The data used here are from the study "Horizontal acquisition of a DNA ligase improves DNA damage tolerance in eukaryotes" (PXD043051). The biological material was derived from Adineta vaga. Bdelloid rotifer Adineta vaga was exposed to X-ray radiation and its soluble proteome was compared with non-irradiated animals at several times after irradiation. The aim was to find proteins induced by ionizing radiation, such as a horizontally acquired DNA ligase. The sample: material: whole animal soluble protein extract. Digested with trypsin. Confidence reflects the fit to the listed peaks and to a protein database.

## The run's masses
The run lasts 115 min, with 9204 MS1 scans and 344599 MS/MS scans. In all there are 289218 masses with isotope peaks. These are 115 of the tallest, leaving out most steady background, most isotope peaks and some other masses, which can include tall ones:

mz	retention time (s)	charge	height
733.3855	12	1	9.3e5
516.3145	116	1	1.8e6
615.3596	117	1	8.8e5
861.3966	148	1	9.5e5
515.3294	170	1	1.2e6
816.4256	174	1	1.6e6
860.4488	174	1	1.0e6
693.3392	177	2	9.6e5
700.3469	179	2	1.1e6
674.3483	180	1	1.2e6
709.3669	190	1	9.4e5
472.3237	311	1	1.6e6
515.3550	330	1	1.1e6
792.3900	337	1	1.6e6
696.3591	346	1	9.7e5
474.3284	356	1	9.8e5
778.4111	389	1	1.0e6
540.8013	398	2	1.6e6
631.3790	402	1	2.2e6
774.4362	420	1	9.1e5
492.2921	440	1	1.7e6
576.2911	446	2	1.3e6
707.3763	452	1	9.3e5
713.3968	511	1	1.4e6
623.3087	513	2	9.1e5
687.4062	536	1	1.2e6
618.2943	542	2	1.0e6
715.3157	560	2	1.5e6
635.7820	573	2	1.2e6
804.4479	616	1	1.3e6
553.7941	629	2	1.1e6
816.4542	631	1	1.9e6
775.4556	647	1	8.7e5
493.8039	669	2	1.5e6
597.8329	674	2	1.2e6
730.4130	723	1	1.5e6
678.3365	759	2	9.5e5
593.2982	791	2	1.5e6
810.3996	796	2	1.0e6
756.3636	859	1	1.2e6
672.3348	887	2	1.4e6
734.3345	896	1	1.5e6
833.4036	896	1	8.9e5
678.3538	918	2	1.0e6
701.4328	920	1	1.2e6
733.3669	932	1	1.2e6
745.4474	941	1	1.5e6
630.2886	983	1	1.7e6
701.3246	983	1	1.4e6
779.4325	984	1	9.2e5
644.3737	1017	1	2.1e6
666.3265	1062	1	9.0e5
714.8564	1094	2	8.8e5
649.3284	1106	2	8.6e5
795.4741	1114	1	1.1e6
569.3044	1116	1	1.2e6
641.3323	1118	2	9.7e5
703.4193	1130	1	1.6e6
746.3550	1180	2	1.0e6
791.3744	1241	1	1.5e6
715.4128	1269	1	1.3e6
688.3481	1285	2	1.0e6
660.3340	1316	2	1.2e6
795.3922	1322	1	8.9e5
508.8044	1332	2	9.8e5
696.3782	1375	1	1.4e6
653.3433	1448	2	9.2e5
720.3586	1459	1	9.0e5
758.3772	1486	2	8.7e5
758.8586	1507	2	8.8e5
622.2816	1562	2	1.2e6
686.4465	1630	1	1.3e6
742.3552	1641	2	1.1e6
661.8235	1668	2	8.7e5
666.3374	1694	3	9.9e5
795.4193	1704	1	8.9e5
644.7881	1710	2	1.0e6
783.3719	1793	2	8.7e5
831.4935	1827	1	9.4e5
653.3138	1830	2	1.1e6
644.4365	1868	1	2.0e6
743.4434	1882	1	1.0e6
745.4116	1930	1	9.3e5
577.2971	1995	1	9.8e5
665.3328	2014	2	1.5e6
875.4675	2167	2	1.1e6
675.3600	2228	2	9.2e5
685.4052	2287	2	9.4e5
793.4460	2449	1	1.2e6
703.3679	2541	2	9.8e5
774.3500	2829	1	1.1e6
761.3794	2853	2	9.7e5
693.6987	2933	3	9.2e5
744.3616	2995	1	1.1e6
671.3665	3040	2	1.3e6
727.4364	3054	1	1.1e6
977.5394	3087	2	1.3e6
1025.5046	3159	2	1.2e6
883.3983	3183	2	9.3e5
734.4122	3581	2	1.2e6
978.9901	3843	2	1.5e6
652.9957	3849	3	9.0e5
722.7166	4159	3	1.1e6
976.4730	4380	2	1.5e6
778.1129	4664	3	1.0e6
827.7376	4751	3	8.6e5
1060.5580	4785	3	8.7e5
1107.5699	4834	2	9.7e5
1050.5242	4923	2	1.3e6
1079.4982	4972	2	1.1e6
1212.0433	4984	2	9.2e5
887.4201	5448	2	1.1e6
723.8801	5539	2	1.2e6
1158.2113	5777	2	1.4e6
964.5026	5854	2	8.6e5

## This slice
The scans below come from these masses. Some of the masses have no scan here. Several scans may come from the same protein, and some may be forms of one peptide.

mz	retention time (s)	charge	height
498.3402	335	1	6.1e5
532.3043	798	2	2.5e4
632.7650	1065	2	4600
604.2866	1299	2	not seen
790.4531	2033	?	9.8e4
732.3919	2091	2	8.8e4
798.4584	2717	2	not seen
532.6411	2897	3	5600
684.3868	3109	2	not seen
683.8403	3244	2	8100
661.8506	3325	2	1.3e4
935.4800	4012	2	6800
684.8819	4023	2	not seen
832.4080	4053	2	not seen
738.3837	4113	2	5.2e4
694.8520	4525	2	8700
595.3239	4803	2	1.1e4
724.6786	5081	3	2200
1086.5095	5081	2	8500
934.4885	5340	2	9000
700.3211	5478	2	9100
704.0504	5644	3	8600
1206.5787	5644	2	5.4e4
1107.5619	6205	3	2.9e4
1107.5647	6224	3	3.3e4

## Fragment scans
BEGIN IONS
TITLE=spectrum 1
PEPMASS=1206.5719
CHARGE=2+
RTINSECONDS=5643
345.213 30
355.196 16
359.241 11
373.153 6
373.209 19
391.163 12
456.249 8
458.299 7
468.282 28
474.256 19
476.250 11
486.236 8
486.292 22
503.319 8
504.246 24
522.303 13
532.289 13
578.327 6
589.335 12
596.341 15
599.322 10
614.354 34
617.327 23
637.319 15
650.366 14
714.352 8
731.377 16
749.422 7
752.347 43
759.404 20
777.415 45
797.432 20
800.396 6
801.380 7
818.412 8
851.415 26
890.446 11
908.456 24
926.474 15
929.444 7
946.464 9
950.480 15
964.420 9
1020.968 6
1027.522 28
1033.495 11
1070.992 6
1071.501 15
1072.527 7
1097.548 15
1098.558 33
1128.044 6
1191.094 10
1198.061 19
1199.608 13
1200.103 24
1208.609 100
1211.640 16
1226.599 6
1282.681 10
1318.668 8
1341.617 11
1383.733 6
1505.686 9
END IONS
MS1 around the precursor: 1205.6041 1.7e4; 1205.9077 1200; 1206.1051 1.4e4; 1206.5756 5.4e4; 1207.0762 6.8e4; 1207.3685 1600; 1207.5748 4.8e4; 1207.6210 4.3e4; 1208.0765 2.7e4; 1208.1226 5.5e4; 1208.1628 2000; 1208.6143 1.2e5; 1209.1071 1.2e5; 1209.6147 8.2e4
Explained peaks: 345.213 = y3; 474.256 = y4; 637.319 = y5; 752.347 = y6; 851.415 = y7; 950.480 = y8; 1097.548 = y9; 1226.599 = y10; 1341.617 = y11; 1070.992 = y17++; 373.209 = b4; 486.292 = b5; 614.354 = b6; 777.415 = b7; 908.456 = b8; 456.249 = y4-H2O; 355.196 = b4-H2O; 468.282 = b5-H2O; 596.341 = b6-H2O; 759.404 = b7-H2O; 890.446 = b8-H2O; 458.299 = a5; 749.422 = a7; 1198.061 = precursor-NH3++
Candidate peptides:
1. SALTLQYMYDEFVVDYEPTK (confidence 99%)
From: Uncharacterized protein (EDS130_LOCUS31733, A0A815FQH2, Adineta ricciae)

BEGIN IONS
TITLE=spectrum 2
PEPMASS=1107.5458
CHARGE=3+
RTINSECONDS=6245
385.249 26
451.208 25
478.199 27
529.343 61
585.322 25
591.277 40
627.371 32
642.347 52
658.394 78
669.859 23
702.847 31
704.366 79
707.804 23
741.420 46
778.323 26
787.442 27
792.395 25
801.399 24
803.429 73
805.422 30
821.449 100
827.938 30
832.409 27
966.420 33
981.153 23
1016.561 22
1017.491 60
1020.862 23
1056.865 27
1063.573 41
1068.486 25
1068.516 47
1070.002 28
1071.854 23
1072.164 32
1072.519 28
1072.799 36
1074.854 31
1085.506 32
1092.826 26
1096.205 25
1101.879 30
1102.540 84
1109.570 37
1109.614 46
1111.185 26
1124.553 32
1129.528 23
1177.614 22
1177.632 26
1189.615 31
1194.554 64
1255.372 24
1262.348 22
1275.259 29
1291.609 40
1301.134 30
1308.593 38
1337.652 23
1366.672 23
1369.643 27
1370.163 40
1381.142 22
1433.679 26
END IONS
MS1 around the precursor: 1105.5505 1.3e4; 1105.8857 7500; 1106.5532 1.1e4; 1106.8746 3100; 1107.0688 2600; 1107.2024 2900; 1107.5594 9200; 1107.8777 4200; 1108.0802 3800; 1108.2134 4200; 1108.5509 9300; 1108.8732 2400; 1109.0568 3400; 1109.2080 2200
Explained peaks: no ion series assigned
Candidate peptides: no peptide assigned

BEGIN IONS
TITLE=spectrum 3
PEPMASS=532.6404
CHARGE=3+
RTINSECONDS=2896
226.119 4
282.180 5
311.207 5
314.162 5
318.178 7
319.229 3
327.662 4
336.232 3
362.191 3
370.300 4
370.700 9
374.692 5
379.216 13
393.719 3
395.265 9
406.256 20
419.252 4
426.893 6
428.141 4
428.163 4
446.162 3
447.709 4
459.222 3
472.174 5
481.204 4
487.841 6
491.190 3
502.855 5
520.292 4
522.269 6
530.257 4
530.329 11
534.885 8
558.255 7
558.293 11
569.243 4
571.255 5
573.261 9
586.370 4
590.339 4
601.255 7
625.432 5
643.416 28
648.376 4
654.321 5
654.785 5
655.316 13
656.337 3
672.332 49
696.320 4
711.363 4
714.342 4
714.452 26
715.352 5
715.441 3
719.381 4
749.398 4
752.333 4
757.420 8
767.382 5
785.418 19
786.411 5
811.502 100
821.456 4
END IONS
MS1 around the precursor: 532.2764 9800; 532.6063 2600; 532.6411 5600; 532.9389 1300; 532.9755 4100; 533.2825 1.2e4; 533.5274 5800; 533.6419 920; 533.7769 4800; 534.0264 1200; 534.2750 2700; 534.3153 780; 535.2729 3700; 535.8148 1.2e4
Explained peaks: 318.178 = y3; 530.329 = y5; 643.416 = y6; 714.452 = y7; 811.502 = y8; 406.256 = y8++; 558.293 = b6; 672.332 = b7; 785.418 = b8; 590.339 = b12++; 654.321 = b7-H2O; 327.662 = b7-H2O++; 757.420 = a8; 282.180 = int IPA; 395.265 = int IPAI
Candidate peptides:
1. VKN[Deamidated]GGTNIPAILVGNK (confidence 85%)
2. VKNGGTN[Deamidated]IPAILVGNK (confidence 5%)
Too few site-determining ions to place the modification firmly.
From: Uncharacterized protein (EDS130_LOCUS31733, A0A815FQH2, Adineta ricciae)

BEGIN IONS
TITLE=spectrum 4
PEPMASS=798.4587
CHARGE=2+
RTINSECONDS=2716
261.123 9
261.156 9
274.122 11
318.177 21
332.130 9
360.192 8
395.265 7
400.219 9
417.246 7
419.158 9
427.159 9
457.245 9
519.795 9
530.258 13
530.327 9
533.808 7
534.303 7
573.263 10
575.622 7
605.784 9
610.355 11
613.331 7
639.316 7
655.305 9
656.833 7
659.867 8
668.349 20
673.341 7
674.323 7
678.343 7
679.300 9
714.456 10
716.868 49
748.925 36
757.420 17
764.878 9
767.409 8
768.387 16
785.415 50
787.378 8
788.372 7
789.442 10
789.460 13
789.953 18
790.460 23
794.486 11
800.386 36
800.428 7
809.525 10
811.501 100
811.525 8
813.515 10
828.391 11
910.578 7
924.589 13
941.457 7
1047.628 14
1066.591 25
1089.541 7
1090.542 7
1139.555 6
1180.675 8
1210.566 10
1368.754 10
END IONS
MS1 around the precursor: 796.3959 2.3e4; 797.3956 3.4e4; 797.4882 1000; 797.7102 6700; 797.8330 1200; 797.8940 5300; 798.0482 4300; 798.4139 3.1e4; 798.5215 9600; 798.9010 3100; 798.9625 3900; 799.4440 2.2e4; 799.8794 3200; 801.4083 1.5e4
Same neutral mass as scan 3, in a different charge state, but 3 min earlier. Recurring here: scan 3's b8, y3, y5, y7 and y8.
Explained peaks: 261.156 = y2; 318.177 = y3; 417.246 = y4; 530.327 = y5; 714.456 = y7; 811.501 = y8; 924.589 = y9; 1368.754 = y14; 748.925 = y15++; 400.219 = b4; 457.245 = b5; 785.415 = b8; 1066.591 = b11; 794.486 = y8-NH3; 655.305 = b7-NH3; 767.409 = b8-H2O; 768.387 = b8-NH3; 659.867 = b14-NH3++; 757.420 = a8; 789.460 = precursor-H2O++; 789.953 = precursor-NH3++; 395.265 = int IPAI; 790.460 = precursor-NH3++ 13C
Candidate peptides:
1. VKN[Deamidated]GGTNIPAILVGNK (confidence 95%)
From: Uncharacterized protein (EDS130_LOCUS31733, A0A815FQH2, Adineta ricciae)

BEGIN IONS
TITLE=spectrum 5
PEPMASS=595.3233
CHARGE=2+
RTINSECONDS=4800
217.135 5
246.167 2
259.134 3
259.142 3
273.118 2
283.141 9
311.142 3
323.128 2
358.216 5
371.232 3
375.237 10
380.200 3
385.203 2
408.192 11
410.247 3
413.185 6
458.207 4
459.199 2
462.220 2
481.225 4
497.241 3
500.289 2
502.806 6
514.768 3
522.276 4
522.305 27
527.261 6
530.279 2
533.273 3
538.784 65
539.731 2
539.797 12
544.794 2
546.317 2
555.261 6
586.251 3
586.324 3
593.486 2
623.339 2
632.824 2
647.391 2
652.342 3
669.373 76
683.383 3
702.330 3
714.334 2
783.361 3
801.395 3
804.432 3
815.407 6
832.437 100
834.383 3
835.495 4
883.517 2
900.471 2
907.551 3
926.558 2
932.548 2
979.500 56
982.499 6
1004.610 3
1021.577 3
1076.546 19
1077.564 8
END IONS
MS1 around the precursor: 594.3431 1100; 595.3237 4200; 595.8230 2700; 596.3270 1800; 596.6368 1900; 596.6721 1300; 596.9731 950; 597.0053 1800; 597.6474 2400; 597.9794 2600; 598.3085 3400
Explained peaks: 375.237 = y3; 522.305 = y4; 669.373 = y5; 832.437 = y6; 979.500 = y7; 1076.546 = y8; 538.784 = y8++; 358.216 = b3; 815.407 = b6; 259.142 = y2-NH3; 652.342 = y5-NH3; 586.324 = precursor-H2O++; 311.142 = int FY; 408.192 = int PFY; 458.207 = int FYF; 555.261 = int PFYF; 702.330 = int PFYFF; 801.395 = int PFYFFV
Candidate peptides:
1. IPFYFFVTR (confidence 99%)
From: Intraflagellar transport protein 140-like protein (XAT740_LOCUS31412, A0A815HCE4, Adineta ricciae)

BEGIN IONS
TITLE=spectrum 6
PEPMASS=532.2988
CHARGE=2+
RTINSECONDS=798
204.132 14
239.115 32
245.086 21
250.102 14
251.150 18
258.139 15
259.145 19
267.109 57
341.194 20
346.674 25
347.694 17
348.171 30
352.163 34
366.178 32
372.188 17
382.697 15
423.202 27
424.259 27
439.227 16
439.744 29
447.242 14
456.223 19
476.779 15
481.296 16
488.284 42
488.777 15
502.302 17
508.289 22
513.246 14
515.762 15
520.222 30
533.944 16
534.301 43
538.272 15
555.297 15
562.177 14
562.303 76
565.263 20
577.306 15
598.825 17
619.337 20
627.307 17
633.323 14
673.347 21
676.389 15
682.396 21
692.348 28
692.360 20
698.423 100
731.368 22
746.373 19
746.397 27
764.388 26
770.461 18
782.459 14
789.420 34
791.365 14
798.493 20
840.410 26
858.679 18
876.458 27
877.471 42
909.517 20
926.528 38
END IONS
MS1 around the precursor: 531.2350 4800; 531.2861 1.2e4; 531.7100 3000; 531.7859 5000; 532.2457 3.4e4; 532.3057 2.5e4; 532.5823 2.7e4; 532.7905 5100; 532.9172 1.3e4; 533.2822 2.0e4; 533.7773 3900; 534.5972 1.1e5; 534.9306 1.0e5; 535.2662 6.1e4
Explained peaks: 502.302 = y4; 698.423 = y6; 926.528 = y8; 267.109 = b2; 366.178 = b3; 562.303 = b5; 789.420 = b7; 372.188 = y3-NH3; 341.194 = y6-NH3++; 909.517 = y8-NH3; 348.171 = b3-H2O; 239.115 = a2; 534.301 = a5; 424.259 = int PVIN
Candidate peptides:
1. HEVPVINQK (confidence 98%)
From: Uncharacterized protein (XAT740_LOCUS35635, A0A815N0H5, Adineta ricciae)

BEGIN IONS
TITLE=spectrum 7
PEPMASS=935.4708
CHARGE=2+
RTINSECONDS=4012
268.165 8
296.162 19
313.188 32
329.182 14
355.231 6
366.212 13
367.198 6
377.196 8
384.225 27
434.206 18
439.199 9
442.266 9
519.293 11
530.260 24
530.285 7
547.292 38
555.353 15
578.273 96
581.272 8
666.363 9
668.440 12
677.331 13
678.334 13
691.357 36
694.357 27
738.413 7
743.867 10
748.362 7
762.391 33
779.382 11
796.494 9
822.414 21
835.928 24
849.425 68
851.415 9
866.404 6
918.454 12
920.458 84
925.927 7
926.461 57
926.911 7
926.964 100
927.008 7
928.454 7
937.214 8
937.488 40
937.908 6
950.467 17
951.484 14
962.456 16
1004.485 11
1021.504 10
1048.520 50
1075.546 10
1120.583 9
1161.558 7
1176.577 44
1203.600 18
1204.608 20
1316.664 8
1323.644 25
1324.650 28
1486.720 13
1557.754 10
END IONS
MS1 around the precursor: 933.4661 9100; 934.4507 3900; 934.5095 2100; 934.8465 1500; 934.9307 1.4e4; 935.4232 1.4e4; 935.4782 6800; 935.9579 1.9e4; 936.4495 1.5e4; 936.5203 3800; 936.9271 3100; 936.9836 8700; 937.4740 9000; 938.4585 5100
Explained peaks: 377.196 = y3; 578.273 = y5; 691.357 = y6; 762.391 = y7; 849.425 = y8; 920.458 = y9; 1048.520 = y10; 1176.577 = y11; 1323.644 = y12; 1486.720 = y13; 743.867 = y13++; 1557.754 = y14; 779.382 = y14++; 835.928 = y15++; 313.188 = b3; 384.225 = b4; 547.292 = b5; 694.357 = b6; 822.414 = b7; 950.467 = b8; 1021.504 = b9; 296.162 = b3-NH3; 366.212 = b4-H2O; 367.198 = b4-NH3; 530.260 = b5-NH3; 677.331 = b6-NH3; 1004.485 = b9-NH3; 1161.558 = b11-H2O; 519.293 = a5; 666.363 = a6; 926.461 = precursor-H2O++; 926.964 = precursor-NH3++; 439.199 = int YFQ; 1324.650 = y12 13C
Candidate peptides:
1. QAIAYFQQASAISNAMR (confidence 99%)
From: Intraflagellar transport protein 140-like protein (XAT740_LOCUS31412, A0A815HCE4, Adineta ricciae)

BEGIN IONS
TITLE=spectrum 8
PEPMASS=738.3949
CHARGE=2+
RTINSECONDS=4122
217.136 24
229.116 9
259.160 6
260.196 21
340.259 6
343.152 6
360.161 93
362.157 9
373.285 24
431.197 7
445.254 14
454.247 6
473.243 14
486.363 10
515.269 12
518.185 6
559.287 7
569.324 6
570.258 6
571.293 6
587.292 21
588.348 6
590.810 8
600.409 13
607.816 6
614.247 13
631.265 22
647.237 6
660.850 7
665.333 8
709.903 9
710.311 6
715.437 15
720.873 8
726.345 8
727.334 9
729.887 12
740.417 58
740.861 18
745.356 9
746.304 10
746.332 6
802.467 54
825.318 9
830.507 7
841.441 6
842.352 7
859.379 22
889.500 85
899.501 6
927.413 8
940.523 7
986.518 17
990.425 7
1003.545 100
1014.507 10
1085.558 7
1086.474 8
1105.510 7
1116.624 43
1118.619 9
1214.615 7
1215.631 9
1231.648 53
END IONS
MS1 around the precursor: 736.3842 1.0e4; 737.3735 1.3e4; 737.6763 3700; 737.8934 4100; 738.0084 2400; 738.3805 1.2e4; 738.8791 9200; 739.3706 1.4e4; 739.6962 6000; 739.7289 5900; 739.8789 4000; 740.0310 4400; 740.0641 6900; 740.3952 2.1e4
Explained peaks: 260.196 = y2; 373.285 = y3; 486.363 = y4; 600.409 = y5; 715.437 = y6; 802.467 = y7; 889.500 = y8; 445.254 = y8++; 1003.545 = y9; 1116.624 = y10; 1231.648 = y11; 360.161 = b3; 473.243 = b4; 587.292 = b5; 990.425 = b9; 986.518 = y9-NH3; 1214.615 = y11-NH3; 607.816 = y11-NH3++; 570.258 = b5-NH3; 1086.474 = b10-NH3; 217.136 = a2; 729.887 = precursor-NH3++; 229.116 = int ID; 340.259 = int ILL
Candidate peptides:
1. MIDLNSSDNILLK (confidence 99%)
From: Intraflagellar transport protein 140-like protein (XAT740_LOCUS31412, A0A815HCE4, Adineta ricciae)

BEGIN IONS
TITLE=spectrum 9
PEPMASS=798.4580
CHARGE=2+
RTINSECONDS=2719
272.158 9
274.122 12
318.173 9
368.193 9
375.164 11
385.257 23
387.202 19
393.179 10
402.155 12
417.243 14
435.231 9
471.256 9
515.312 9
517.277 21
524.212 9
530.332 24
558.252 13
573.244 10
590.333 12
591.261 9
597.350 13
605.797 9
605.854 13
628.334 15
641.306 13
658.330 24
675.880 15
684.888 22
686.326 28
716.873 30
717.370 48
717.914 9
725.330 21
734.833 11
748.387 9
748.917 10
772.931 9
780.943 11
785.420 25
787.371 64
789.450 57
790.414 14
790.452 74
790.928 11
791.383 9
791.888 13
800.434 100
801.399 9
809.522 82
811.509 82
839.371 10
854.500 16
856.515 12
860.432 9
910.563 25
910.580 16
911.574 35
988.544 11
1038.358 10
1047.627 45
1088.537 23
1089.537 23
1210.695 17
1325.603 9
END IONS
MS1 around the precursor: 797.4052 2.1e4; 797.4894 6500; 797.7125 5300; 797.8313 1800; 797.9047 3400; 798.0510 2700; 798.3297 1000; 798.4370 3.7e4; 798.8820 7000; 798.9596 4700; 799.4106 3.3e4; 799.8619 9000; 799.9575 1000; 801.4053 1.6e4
Explained peaks: 318.173 = y3; 417.243 = y4; 530.332 = y5; 811.509 = y8; 684.888 = y14++; 748.917 = y15++; 785.420 = b8; 590.333 = b12++; 675.880 = y14-H2O++; 789.450 = precursor-H2O++
Candidate peptides:
1. VKN[Deamidated]GGTNIPAILVGNK (confidence 30%)
2. anything else (confidence 70%)
From: Uncharacterized protein (EDS130_LOCUS31733, A0A815FQH2, Adineta ricciae), if the peptide is right

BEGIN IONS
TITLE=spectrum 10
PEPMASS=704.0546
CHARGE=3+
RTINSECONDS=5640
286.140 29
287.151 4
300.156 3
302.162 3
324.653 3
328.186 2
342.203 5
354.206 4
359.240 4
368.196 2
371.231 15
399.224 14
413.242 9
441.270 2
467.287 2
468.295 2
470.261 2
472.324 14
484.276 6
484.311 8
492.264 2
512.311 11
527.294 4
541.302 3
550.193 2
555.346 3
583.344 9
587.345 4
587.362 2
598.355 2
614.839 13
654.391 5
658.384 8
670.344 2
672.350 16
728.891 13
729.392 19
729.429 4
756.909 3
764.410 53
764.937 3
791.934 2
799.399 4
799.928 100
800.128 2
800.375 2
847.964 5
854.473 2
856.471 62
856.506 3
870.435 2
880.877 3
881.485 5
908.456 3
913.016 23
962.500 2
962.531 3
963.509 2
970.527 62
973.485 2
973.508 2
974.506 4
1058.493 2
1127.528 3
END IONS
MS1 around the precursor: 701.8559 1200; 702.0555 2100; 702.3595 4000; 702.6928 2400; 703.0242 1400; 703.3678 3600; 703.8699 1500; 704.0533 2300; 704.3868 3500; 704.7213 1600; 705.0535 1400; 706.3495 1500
Explained peaks: 359.240 = y3; 472.324 = y4; 658.384 = y6; 729.429 = y7; 614.839 = y11++; 672.350 = y12++; 728.891 = y13++; 764.410 = y14++; 799.928 = y15++; 856.471 = y16++; 913.016 = y17++; 970.527 = y18++; 286.140 = b3; 399.224 = b4; 512.311 = b5; 583.344 = b6; 847.964 = y16-NH3++; 371.231 = a4; 484.311 = a5; 555.346 = a6; 300.156 = int AID; 328.186 = int VDL; 342.203 = int DLL; 413.242 = int DLLA; 441.270 = int VDLL; 729.392 = y13++ 13C
Candidate peptides:
1. AVDLLAAIDRVDEAADLAIR (confidence 99%)
From: Intraflagellar transport protein 140-like protein (XAT740_LOCUS31412, A0A815HCE4, Adineta ricciae)

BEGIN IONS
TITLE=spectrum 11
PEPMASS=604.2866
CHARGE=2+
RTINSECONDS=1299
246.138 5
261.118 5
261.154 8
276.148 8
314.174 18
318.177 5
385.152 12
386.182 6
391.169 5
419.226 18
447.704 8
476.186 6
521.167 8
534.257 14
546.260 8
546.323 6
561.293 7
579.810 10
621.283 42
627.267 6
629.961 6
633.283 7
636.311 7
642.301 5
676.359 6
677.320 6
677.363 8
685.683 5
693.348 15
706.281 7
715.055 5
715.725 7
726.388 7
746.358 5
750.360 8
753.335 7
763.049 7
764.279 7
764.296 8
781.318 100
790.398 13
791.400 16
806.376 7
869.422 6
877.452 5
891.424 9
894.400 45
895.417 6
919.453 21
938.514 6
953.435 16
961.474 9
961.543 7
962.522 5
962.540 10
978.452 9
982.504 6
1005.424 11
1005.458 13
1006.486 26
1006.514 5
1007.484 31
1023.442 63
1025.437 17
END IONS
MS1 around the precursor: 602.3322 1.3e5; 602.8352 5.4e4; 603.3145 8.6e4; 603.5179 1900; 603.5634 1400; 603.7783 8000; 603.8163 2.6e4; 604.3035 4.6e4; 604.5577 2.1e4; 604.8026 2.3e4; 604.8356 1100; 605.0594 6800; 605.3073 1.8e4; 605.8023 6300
Explained peaks: 261.154 = y2; 318.177 = y3; 419.226 = y4; 534.257 = y5; 621.283 = y6; 781.318 = y7; 894.400 = y8; 447.704 = y8++; 1023.442 = y9; 314.174 = b3; 764.296 = y7-NH3; 1005.424 = y9-H2O
Candidate peptides:
1. AIELC[Carbamidomethyl]SDTGNK (confidence 99%)
From: Intraflagellar transport protein 140-like protein (XAT740_LOCUS31412, A0A815HCE4, Adineta ricciae)

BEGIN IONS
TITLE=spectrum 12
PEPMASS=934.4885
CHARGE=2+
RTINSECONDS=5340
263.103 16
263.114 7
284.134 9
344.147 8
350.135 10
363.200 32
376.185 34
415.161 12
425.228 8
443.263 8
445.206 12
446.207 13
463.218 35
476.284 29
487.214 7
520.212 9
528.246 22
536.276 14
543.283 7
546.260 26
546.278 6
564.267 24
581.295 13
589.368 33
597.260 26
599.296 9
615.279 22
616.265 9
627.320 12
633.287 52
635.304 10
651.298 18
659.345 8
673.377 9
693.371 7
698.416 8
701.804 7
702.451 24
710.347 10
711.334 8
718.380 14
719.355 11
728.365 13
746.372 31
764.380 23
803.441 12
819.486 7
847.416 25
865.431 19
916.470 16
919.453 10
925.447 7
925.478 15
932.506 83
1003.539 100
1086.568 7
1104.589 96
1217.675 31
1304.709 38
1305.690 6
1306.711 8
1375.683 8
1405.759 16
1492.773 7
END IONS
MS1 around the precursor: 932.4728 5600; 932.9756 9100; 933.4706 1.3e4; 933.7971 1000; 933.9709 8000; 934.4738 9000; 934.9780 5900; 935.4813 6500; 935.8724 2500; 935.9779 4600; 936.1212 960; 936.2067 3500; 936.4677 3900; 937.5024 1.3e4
Explained peaks: 363.200 = y3; 476.284 = y4; 589.368 = y5; 702.451 = y6; 932.506 = y8; 1405.759 = y13; 1492.773 = y14; 803.441 = y15++; 263.103 = b2; 376.185 = b3; 463.218 = b4; 659.345 = y12-NH3++; 445.206 = b4-H2O; 925.478 = precursor-H2O++; 344.147 = int DDL
Candidate peptides:
1. FDLSASLTTDDLLLTSR (confidence 99%)
From: Intraflagellar transport protein 140-like protein (XAT740_LOCUS31412, A0A815HCE4, Adineta ricciae)

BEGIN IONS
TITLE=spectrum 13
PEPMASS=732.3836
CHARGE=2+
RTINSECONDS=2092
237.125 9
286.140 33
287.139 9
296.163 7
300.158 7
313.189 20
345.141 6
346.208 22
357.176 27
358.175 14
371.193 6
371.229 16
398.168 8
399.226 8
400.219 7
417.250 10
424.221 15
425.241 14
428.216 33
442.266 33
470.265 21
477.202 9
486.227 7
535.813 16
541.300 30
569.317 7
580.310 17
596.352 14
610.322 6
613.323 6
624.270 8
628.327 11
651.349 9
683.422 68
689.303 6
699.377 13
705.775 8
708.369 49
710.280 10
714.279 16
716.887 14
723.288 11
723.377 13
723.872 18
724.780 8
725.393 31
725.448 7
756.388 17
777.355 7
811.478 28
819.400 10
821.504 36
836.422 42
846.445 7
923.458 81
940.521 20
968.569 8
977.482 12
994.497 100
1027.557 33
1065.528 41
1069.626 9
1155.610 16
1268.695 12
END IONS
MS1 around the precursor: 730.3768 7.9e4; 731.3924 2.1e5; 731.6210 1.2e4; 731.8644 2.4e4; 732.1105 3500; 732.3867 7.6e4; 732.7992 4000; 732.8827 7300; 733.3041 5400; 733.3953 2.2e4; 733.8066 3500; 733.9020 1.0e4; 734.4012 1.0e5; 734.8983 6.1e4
Explained peaks: 346.208 = y4; 417.250 = y5; 580.310 = y6; 651.349 = y7; 708.369 = y8; 836.422 = y9; 923.458 = y10; 994.497 = y11; 1065.528 = y12; 286.140 = b3; 399.226 = b4; 470.265 = b5; 541.300 = b6; 628.327 = b7; 756.388 = b8; 400.219 = y5-NH3; 819.400 = y9-NH3; 977.482 = y11-NH3; 610.322 = b7-H2O; 371.229 = a4; 442.266 = a5; 723.377 = precursor-H2O++; 723.872 = precursor-NH3++; 300.158 = int DLA; 357.176 = int GDLA; 358.175 = int AASQ; 371.193 = int DLAA
Candidate peptides:
1. LGDLAASQGAYAGAAK (confidence 99%)
From: a variant or close relative of Intraflagellar transport protein 140-like protein (XAT740_LOCUS31412, A0A815HCE4, Adineta ricciae)

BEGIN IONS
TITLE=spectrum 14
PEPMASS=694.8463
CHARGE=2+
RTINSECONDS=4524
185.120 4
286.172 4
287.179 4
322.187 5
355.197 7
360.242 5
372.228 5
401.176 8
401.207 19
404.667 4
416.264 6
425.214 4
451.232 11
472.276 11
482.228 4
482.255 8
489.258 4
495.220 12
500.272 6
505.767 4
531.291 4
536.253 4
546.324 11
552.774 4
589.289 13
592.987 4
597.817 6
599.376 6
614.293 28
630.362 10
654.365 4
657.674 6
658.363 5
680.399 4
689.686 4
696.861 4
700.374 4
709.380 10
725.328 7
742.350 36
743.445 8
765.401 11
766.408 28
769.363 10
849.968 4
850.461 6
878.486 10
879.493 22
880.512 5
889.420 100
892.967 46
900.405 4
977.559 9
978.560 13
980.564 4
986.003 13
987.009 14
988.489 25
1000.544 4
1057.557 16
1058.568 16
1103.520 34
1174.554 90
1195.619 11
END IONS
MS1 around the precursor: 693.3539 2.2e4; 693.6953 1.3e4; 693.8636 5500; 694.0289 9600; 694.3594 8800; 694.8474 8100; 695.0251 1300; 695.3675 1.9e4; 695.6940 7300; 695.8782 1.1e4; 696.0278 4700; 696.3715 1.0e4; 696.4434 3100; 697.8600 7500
Explained peaks: 322.187 = y2; 451.232 = y3; 614.293 = y4; 742.350 = y5; 889.420 = y6; 988.489 = y7; 1103.520 = y8; 1174.554 = y9; 401.207 = b4; 500.272 = b5; 725.328 = y5-NH3; 472.276 = a5
Candidate peptides:
1. TIADVFQYEFR (confidence 99%)
From: Uncharacterized protein (XAT740_LOCUS35635, A0A815N0H5, Adineta ricciae)

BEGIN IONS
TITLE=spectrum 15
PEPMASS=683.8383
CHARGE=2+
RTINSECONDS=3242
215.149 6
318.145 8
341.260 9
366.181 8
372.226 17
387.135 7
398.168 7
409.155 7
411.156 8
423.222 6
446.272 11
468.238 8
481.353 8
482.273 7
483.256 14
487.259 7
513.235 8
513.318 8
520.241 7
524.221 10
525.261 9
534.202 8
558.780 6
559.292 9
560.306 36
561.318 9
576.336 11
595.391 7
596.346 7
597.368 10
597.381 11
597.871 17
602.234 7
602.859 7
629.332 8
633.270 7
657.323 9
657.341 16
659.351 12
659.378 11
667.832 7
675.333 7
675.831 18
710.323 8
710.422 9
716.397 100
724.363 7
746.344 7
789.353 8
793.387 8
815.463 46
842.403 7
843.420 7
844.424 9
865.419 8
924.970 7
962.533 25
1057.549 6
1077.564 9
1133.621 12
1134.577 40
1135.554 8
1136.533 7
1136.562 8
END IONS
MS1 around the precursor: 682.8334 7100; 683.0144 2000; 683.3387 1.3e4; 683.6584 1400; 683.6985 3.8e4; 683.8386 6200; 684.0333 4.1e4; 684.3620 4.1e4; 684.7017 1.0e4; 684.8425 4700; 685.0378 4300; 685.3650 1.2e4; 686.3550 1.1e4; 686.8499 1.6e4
Explained peaks: 560.306 = y5; 659.378 = y6; 716.397 = y7; 815.463 = y8; 962.533 = y9; 1077.564 = y10; 1134.577 = y11; 387.135 = b4-H2O; 534.202 = b5-H2O; 633.270 = b6-H2O; 789.353 = b8-H2O; 675.333 = precursor-NH3++
Candidate peptides:
1. TMGDFVGVNGLEK (confidence 99%)
From: a variant or close relative of Intraflagellar transport protein 140-like protein (XAT740_LOCUS31412, A0A815HCE4, Adineta ricciae)

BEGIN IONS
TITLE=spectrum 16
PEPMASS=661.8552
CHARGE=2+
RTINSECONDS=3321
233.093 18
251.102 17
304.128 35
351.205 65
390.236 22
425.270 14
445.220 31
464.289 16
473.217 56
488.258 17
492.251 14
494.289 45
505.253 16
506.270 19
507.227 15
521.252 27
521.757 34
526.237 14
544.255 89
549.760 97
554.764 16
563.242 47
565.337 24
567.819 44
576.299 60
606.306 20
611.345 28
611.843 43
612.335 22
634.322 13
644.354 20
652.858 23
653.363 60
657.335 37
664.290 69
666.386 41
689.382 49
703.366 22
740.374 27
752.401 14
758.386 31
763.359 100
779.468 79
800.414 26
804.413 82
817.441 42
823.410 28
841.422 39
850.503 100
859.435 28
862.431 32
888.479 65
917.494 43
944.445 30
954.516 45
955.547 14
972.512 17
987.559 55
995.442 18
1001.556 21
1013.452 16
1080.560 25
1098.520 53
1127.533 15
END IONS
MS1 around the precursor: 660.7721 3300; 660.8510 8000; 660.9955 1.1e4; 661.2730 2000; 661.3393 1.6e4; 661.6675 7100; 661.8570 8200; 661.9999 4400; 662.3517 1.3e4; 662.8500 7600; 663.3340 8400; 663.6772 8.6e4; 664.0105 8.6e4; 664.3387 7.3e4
Explained peaks: 390.236 = y4; 505.253 = y5; 576.299 = y6; 689.382 = y7; 817.441 = y8; 888.479 = y9; 1001.556 = y10; 251.102 = b2; 506.270 = b5; 634.322 = b6; 233.093 = b2-H2O; 304.128 = b3-H2O; 488.258 = b5-H2O; 800.414 = b8-H2O; 652.858 = precursor-H2O++
Candidate peptides:
1. YSALAQIADSVGK (confidence 99%)
From: Intraflagellar transport protein 140-like protein (XAT740_LOCUS31412, A0A815HCE4, Adineta ricciae)
Probably co-isolated: EIYITVDDINK/2 at m/z 661.85, with 703.366 = y6; 804.413 = y7; 917.494 = y8; 1080.560 = y9

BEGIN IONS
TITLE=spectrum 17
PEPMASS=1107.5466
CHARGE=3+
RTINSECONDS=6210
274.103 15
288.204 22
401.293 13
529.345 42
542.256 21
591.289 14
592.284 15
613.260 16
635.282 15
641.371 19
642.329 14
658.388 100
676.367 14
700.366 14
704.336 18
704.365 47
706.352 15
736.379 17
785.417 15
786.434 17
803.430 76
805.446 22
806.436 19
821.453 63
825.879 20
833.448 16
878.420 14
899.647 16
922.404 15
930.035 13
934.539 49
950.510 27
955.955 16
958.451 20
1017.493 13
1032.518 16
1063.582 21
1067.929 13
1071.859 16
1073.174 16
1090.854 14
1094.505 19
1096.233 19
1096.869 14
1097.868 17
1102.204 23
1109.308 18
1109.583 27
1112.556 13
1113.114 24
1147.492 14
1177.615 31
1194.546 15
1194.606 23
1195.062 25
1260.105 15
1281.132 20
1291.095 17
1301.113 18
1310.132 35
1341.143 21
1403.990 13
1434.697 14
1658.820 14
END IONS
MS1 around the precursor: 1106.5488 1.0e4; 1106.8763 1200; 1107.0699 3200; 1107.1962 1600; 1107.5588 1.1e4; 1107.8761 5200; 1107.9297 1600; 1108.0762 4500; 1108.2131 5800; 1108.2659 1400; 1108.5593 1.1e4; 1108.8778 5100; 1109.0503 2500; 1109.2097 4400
Explained peaks: no ion series assigned
Candidate peptides: unidentified

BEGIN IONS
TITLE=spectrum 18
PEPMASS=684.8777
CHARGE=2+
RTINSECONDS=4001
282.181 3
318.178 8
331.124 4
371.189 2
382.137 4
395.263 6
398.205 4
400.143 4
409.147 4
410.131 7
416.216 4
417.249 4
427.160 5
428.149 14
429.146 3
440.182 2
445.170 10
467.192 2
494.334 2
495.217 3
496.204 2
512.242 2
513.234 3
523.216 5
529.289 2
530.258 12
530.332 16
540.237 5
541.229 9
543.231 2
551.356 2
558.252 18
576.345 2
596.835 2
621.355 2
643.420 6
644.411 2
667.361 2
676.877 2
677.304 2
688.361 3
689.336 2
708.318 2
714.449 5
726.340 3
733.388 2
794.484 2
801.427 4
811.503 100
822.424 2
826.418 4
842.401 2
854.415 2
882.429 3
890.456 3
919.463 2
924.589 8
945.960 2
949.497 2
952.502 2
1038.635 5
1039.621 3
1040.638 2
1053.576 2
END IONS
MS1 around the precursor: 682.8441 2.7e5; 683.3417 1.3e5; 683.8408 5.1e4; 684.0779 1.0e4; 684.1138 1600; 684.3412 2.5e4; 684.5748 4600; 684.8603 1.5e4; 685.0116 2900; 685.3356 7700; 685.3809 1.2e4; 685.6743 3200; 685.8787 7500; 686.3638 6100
Compared with scan 3, the neutral mass is about 227.16 Da lighter. Recurring here: that scan's y3, y5, y6, y7 and y8. Moved by the same mass: that scan's b7 to 445.170 (b5 here), b8 to 558.252 (b6 here).
Explained peaks: 318.178 = y3; 417.249 = y4; 530.332 = y5; 643.420 = y6; 714.449 = y7; 811.503 = y8; 924.589 = y9; 1038.635 = y10; 331.124 = b4; 445.170 = b5; 558.252 = b6; 726.340 = b8; 952.502 = b10; 794.484 = y8-NH3; 427.160 = b5-H2O; 428.149 = b5-NH3; 540.237 = b6-H2O; 541.229 = b6-NH3; 530.258 = a6; 282.181 = int IPA; 395.263 = int IPAI; 494.334 = int PAILV; 551.356 = int PAILVG
Candidate peptides:
1. N[Deamidated]GGTNIPAILVGNK (confidence 95%)
From: Uncharacterized protein (EDS130_LOCUS31733, A0A815FQH2, Adineta ricciae)

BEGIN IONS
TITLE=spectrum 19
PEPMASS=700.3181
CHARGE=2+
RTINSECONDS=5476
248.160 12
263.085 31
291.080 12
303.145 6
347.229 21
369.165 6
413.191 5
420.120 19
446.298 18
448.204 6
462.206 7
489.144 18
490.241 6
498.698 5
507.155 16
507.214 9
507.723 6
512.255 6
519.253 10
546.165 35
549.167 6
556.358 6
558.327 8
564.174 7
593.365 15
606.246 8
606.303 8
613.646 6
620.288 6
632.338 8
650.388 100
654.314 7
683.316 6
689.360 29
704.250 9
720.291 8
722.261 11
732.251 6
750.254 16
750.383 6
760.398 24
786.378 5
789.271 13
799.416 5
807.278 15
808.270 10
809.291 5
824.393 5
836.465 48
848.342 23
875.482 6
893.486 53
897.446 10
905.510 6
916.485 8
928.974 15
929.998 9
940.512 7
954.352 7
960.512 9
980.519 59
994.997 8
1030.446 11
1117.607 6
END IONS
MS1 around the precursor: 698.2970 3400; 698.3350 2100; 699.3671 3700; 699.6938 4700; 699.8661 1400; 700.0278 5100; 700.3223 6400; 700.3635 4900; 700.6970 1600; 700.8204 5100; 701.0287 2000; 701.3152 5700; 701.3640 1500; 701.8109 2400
Explained peaks: no ion series assigned
Candidate peptides: unidentified

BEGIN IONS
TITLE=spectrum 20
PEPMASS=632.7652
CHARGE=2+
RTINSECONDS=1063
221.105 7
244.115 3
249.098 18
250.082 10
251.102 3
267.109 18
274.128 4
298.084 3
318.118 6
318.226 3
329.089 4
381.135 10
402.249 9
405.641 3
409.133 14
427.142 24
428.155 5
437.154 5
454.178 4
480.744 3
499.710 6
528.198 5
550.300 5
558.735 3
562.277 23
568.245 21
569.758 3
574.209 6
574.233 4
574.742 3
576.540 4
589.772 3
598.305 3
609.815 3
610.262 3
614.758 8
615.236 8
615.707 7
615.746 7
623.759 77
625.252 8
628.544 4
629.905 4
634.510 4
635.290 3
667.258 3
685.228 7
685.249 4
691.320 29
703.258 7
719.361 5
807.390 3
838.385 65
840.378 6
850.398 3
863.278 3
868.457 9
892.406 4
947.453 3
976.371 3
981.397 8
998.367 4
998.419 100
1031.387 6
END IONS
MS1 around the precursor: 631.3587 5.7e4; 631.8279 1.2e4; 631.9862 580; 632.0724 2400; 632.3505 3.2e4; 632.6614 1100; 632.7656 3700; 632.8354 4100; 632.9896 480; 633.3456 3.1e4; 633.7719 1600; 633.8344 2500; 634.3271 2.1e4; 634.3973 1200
Explained peaks: 402.249 = y3; 562.277 = y4; 691.320 = y5; 838.385 = y6; 998.419 = y7; 499.710 = y7++; 568.245 = y8++; 267.109 = b2; 427.142 = b3; 574.209 = b4; 703.258 = b5; 863.278 = b6; 976.371 = b7; 981.397 = y7-NH3; 249.098 = b2-H2O; 409.133 = b3-H2O; 685.249 = b5-H2O; 623.759 = precursor-H2O++
Candidate peptides:
1. EHC[Carbamidomethyl]FEC[Carbamidomethyl]LNR (confidence 99%)
From: Uncharacterized protein (XAT740_LOCUS35635, A0A815N0H5, Adineta ricciae)

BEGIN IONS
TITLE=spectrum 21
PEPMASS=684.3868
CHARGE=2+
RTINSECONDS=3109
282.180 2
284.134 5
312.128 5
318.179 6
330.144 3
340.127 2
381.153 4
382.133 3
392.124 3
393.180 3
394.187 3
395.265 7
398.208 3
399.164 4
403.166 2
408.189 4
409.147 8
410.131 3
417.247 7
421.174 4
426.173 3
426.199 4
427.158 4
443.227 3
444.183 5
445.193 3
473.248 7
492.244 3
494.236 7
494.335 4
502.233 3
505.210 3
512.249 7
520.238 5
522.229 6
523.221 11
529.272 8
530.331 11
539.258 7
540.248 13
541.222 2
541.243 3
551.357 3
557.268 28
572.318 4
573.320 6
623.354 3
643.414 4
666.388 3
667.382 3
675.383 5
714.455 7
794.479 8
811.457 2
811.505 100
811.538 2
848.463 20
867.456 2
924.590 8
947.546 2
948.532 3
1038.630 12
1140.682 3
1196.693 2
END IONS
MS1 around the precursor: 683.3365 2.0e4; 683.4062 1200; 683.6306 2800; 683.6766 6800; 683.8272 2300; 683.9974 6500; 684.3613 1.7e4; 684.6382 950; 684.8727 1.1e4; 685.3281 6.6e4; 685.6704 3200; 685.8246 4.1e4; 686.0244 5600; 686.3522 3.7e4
Compared with scan 18, this peptide measures about 0.98 Da lighter. Recurring here: that scan's y3, y4, y5, y6, y7, y8, y9 and y10. Moved by the same mass: that scan's b4 to 330.144, b5 to 444.183, b6 to 557.268.
Explained peaks: 318.179 = y3; 417.247 = y4; 530.331 = y5; 643.414 = y6; 714.455 = y7; 811.505 = y8; 924.590 = y9; 1038.630 = y10; 1196.693 = y12; 330.144 = b4; 444.183 = b5; 557.268 = b6; 794.479 = y8-NH3; 312.128 = b4-H2O; 426.173 = b5-H2O; 427.158 = b5-NH3; 539.258 = b6-H2O; 540.248 = b6-NH3; 529.272 = a6; 675.383 = precursor-H2O++; 282.180 = int IPA; 395.265 = int IPAI; 494.335 = int PAILV; 551.357 = int PAILVG
Candidate peptides:
1. NGGTNIPAILVGNK (confidence 99%)
From: Uncharacterized protein (EDS130_LOCUS31733, A0A815FQH2, Adineta ricciae)

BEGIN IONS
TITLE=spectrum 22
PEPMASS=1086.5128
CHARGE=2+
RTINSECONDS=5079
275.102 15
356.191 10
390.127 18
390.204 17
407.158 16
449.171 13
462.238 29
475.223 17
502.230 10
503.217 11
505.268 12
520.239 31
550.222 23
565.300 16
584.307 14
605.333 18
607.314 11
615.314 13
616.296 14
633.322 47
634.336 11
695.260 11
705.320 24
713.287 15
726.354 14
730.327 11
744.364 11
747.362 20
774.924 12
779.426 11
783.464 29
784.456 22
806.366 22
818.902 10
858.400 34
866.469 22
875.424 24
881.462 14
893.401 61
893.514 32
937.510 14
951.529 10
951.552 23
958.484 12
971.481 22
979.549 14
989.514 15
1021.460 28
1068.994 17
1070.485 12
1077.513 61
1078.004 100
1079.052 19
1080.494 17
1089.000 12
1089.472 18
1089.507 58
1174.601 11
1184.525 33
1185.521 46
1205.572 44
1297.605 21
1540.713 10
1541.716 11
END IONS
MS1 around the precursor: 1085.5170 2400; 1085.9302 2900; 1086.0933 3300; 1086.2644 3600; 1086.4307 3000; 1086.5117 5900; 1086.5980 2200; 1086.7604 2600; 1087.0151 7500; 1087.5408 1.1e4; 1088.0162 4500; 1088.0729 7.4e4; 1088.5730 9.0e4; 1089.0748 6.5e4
Explained peaks: 462.238 = y3; 705.320 = y5; 806.366 = y6; 893.401 = y7; 1021.460 = y8; 1184.525 = y9; 1297.605 = y10; 407.158 = b3; 520.239 = b4; 633.322 = b5; 747.362 = b6; 875.424 = b7; 275.102 = b2-NH3; 390.127 = b3-NH3; 502.230 = b4-H2O; 503.217 = b4-NH3; 615.314 = b5-H2O; 616.296 = b5-NH3; 858.400 = b7-NH3; 971.481 = b8-NH3; 605.333 = a5; 1077.513 = precursor-H2O++; 1078.004 = precursor-NH3++; 356.191 = int LNQ; 505.268 = int YDLL; 1185.521 = y9 13C
Candidate peptides:
1. QYDLLNQLYQSTNEWEK (confidence 99%)
From: Intraflagellar transport protein 140-like protein (XAT740_LOCUS31412, A0A815HCE4, Adineta ricciae)

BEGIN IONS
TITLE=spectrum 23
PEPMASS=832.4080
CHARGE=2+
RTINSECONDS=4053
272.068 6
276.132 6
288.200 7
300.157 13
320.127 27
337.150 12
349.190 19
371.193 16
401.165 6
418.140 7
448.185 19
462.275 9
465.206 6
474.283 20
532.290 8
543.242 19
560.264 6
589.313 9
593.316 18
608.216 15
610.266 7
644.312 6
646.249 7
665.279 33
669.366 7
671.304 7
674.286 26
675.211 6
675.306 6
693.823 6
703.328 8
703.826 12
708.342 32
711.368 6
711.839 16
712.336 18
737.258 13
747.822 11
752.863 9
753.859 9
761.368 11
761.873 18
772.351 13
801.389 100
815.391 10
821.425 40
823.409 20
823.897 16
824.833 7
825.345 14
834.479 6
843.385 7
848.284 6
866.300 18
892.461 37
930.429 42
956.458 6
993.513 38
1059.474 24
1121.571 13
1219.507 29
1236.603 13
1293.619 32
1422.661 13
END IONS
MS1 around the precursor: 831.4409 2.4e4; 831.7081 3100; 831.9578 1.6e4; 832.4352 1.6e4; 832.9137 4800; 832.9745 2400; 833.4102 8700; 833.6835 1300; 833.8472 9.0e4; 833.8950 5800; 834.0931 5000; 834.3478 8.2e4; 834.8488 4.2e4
Explained peaks: 993.513 = y9; 1121.571 = y10; 1236.603 = y11; 1293.619 = y12; 1422.661 = y13; 711.839 = y13++; 761.368 = y14++; 371.193 = b4; 543.242 = b6; 671.304 = b7; 703.328 = y13-NH3++; 752.863 = y14-NH3++; 823.897 = precursor-NH3++; 300.157 = int AVE; 401.165 = int VEGD; 703.826 = y13-NH3++ 13C; 712.336 = y13++ 13C; 761.873 = y14++ 13C
Candidate peptides:
1. AAVEGDQAALDMLTMK (confidence 90%)
From: Intraflagellar transport protein 140-like protein (XAT740_LOCUS31412, A0A815HCE4, Adineta ricciae)

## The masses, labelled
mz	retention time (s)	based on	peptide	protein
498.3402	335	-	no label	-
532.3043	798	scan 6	HEVPVINQK	Uncharacterized protein (A0A815N0H5)
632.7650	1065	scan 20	EHC[Carbamidomethyl]FEC[Carbamidomethyl]LNR	Uncharacterized protein (A0A815N0H5)
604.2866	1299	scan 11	AIELC[Carbamidomethyl]SDTGNK	Intraflagellar transport protein 140-like protein (A0A815HCE4)
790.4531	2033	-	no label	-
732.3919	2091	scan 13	LGDLAASQGAYAGAAK	a variant or close relative of Intraflagellar transport protein 140-like protein (A0A815HCE4)
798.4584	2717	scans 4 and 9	VKN[Deamidated]GGTNIPAILVGNK	Uncharacterized protein (A0A815FQH2)
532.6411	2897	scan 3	VKN[Deamidated]GGTNIPAILVGNK (site uncertain)	Uncharacterized protein (A0A815FQH2)
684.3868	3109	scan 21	NGGTNIPAILVGNK	Uncharacterized protein (A0A815FQH2)
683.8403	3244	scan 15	TMGDFVGVNGLEK	a variant or close relative of Intraflagellar transport protein 140-like protein (A0A815HCE4)
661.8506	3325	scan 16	YSALAQIADSVGK	Intraflagellar transport protein 140-like protein (A0A815HCE4)
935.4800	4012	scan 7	QAIAYFQQASAISNAMR	Intraflagellar transport protein 140-like protein (A0A815HCE4)
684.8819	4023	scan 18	N[Deamidated]GGTNIPAILVGNK	Uncharacterized protein (A0A815FQH2)
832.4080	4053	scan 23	AAVEGDQAALDMLTMK	Intraflagellar transport protein 140-like protein (A0A815HCE4)
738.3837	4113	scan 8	MIDLNSSDNILLK	Intraflagellar transport protein 140-like protein (A0A815HCE4)
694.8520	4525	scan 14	TIADVFQYEFR	Uncharacterized protein (A0A815N0H5)
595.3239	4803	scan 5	IPFYFFVTR	Intraflagellar transport protein 140-like protein (A0A815HCE4)
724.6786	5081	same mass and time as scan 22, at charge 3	QYDLLNQLYQSTNEWEK	Intraflagellar transport protein 140-like protein (A0A815HCE4)
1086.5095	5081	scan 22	QYDLLNQLYQSTNEWEK	Intraflagellar transport protein 140-like protein (A0A815HCE4)
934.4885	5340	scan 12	FDLSASLTTDDLLLTSR	Intraflagellar transport protein 140-like protein (A0A815HCE4)
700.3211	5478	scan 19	no label	-
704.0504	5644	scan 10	AVDLLAAIDRVDEAADLAIR	Intraflagellar transport protein 140-like protein (A0A815HCE4)
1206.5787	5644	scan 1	SALTLQYMYDEFVVDYEPTK	Uncharacterized protein (A0A815FQH2)
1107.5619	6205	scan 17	no label	-
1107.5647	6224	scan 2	no label	-

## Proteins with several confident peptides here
- Scans 1, 3, 4, 18 and 21: 3 peptides of Uncharacterized protein (EDS130_LOCUS31733, A0A815FQH2, Adineta ricciae). These scans cover residues 24-43 and 127-142 of its 223 residues. Scan 9 may belong here too.
- Scans 5, 7, 8, 10, 11, 12, 13, 15, 16, 22 and 23: 11 peptides of Intraflagellar transport protein 140-like protein (XAT740_LOCUS31412, A0A815HCE4, Adineta ricciae) or of its close relatives.
- Scans 6, 14 and 20: 3 peptides of Uncharacterized protein (XAT740_LOCUS35635, A0A815N0H5, Adineta ricciae). These scans cover residues 252-262, 305-313 and 622-630 of its 666 residues.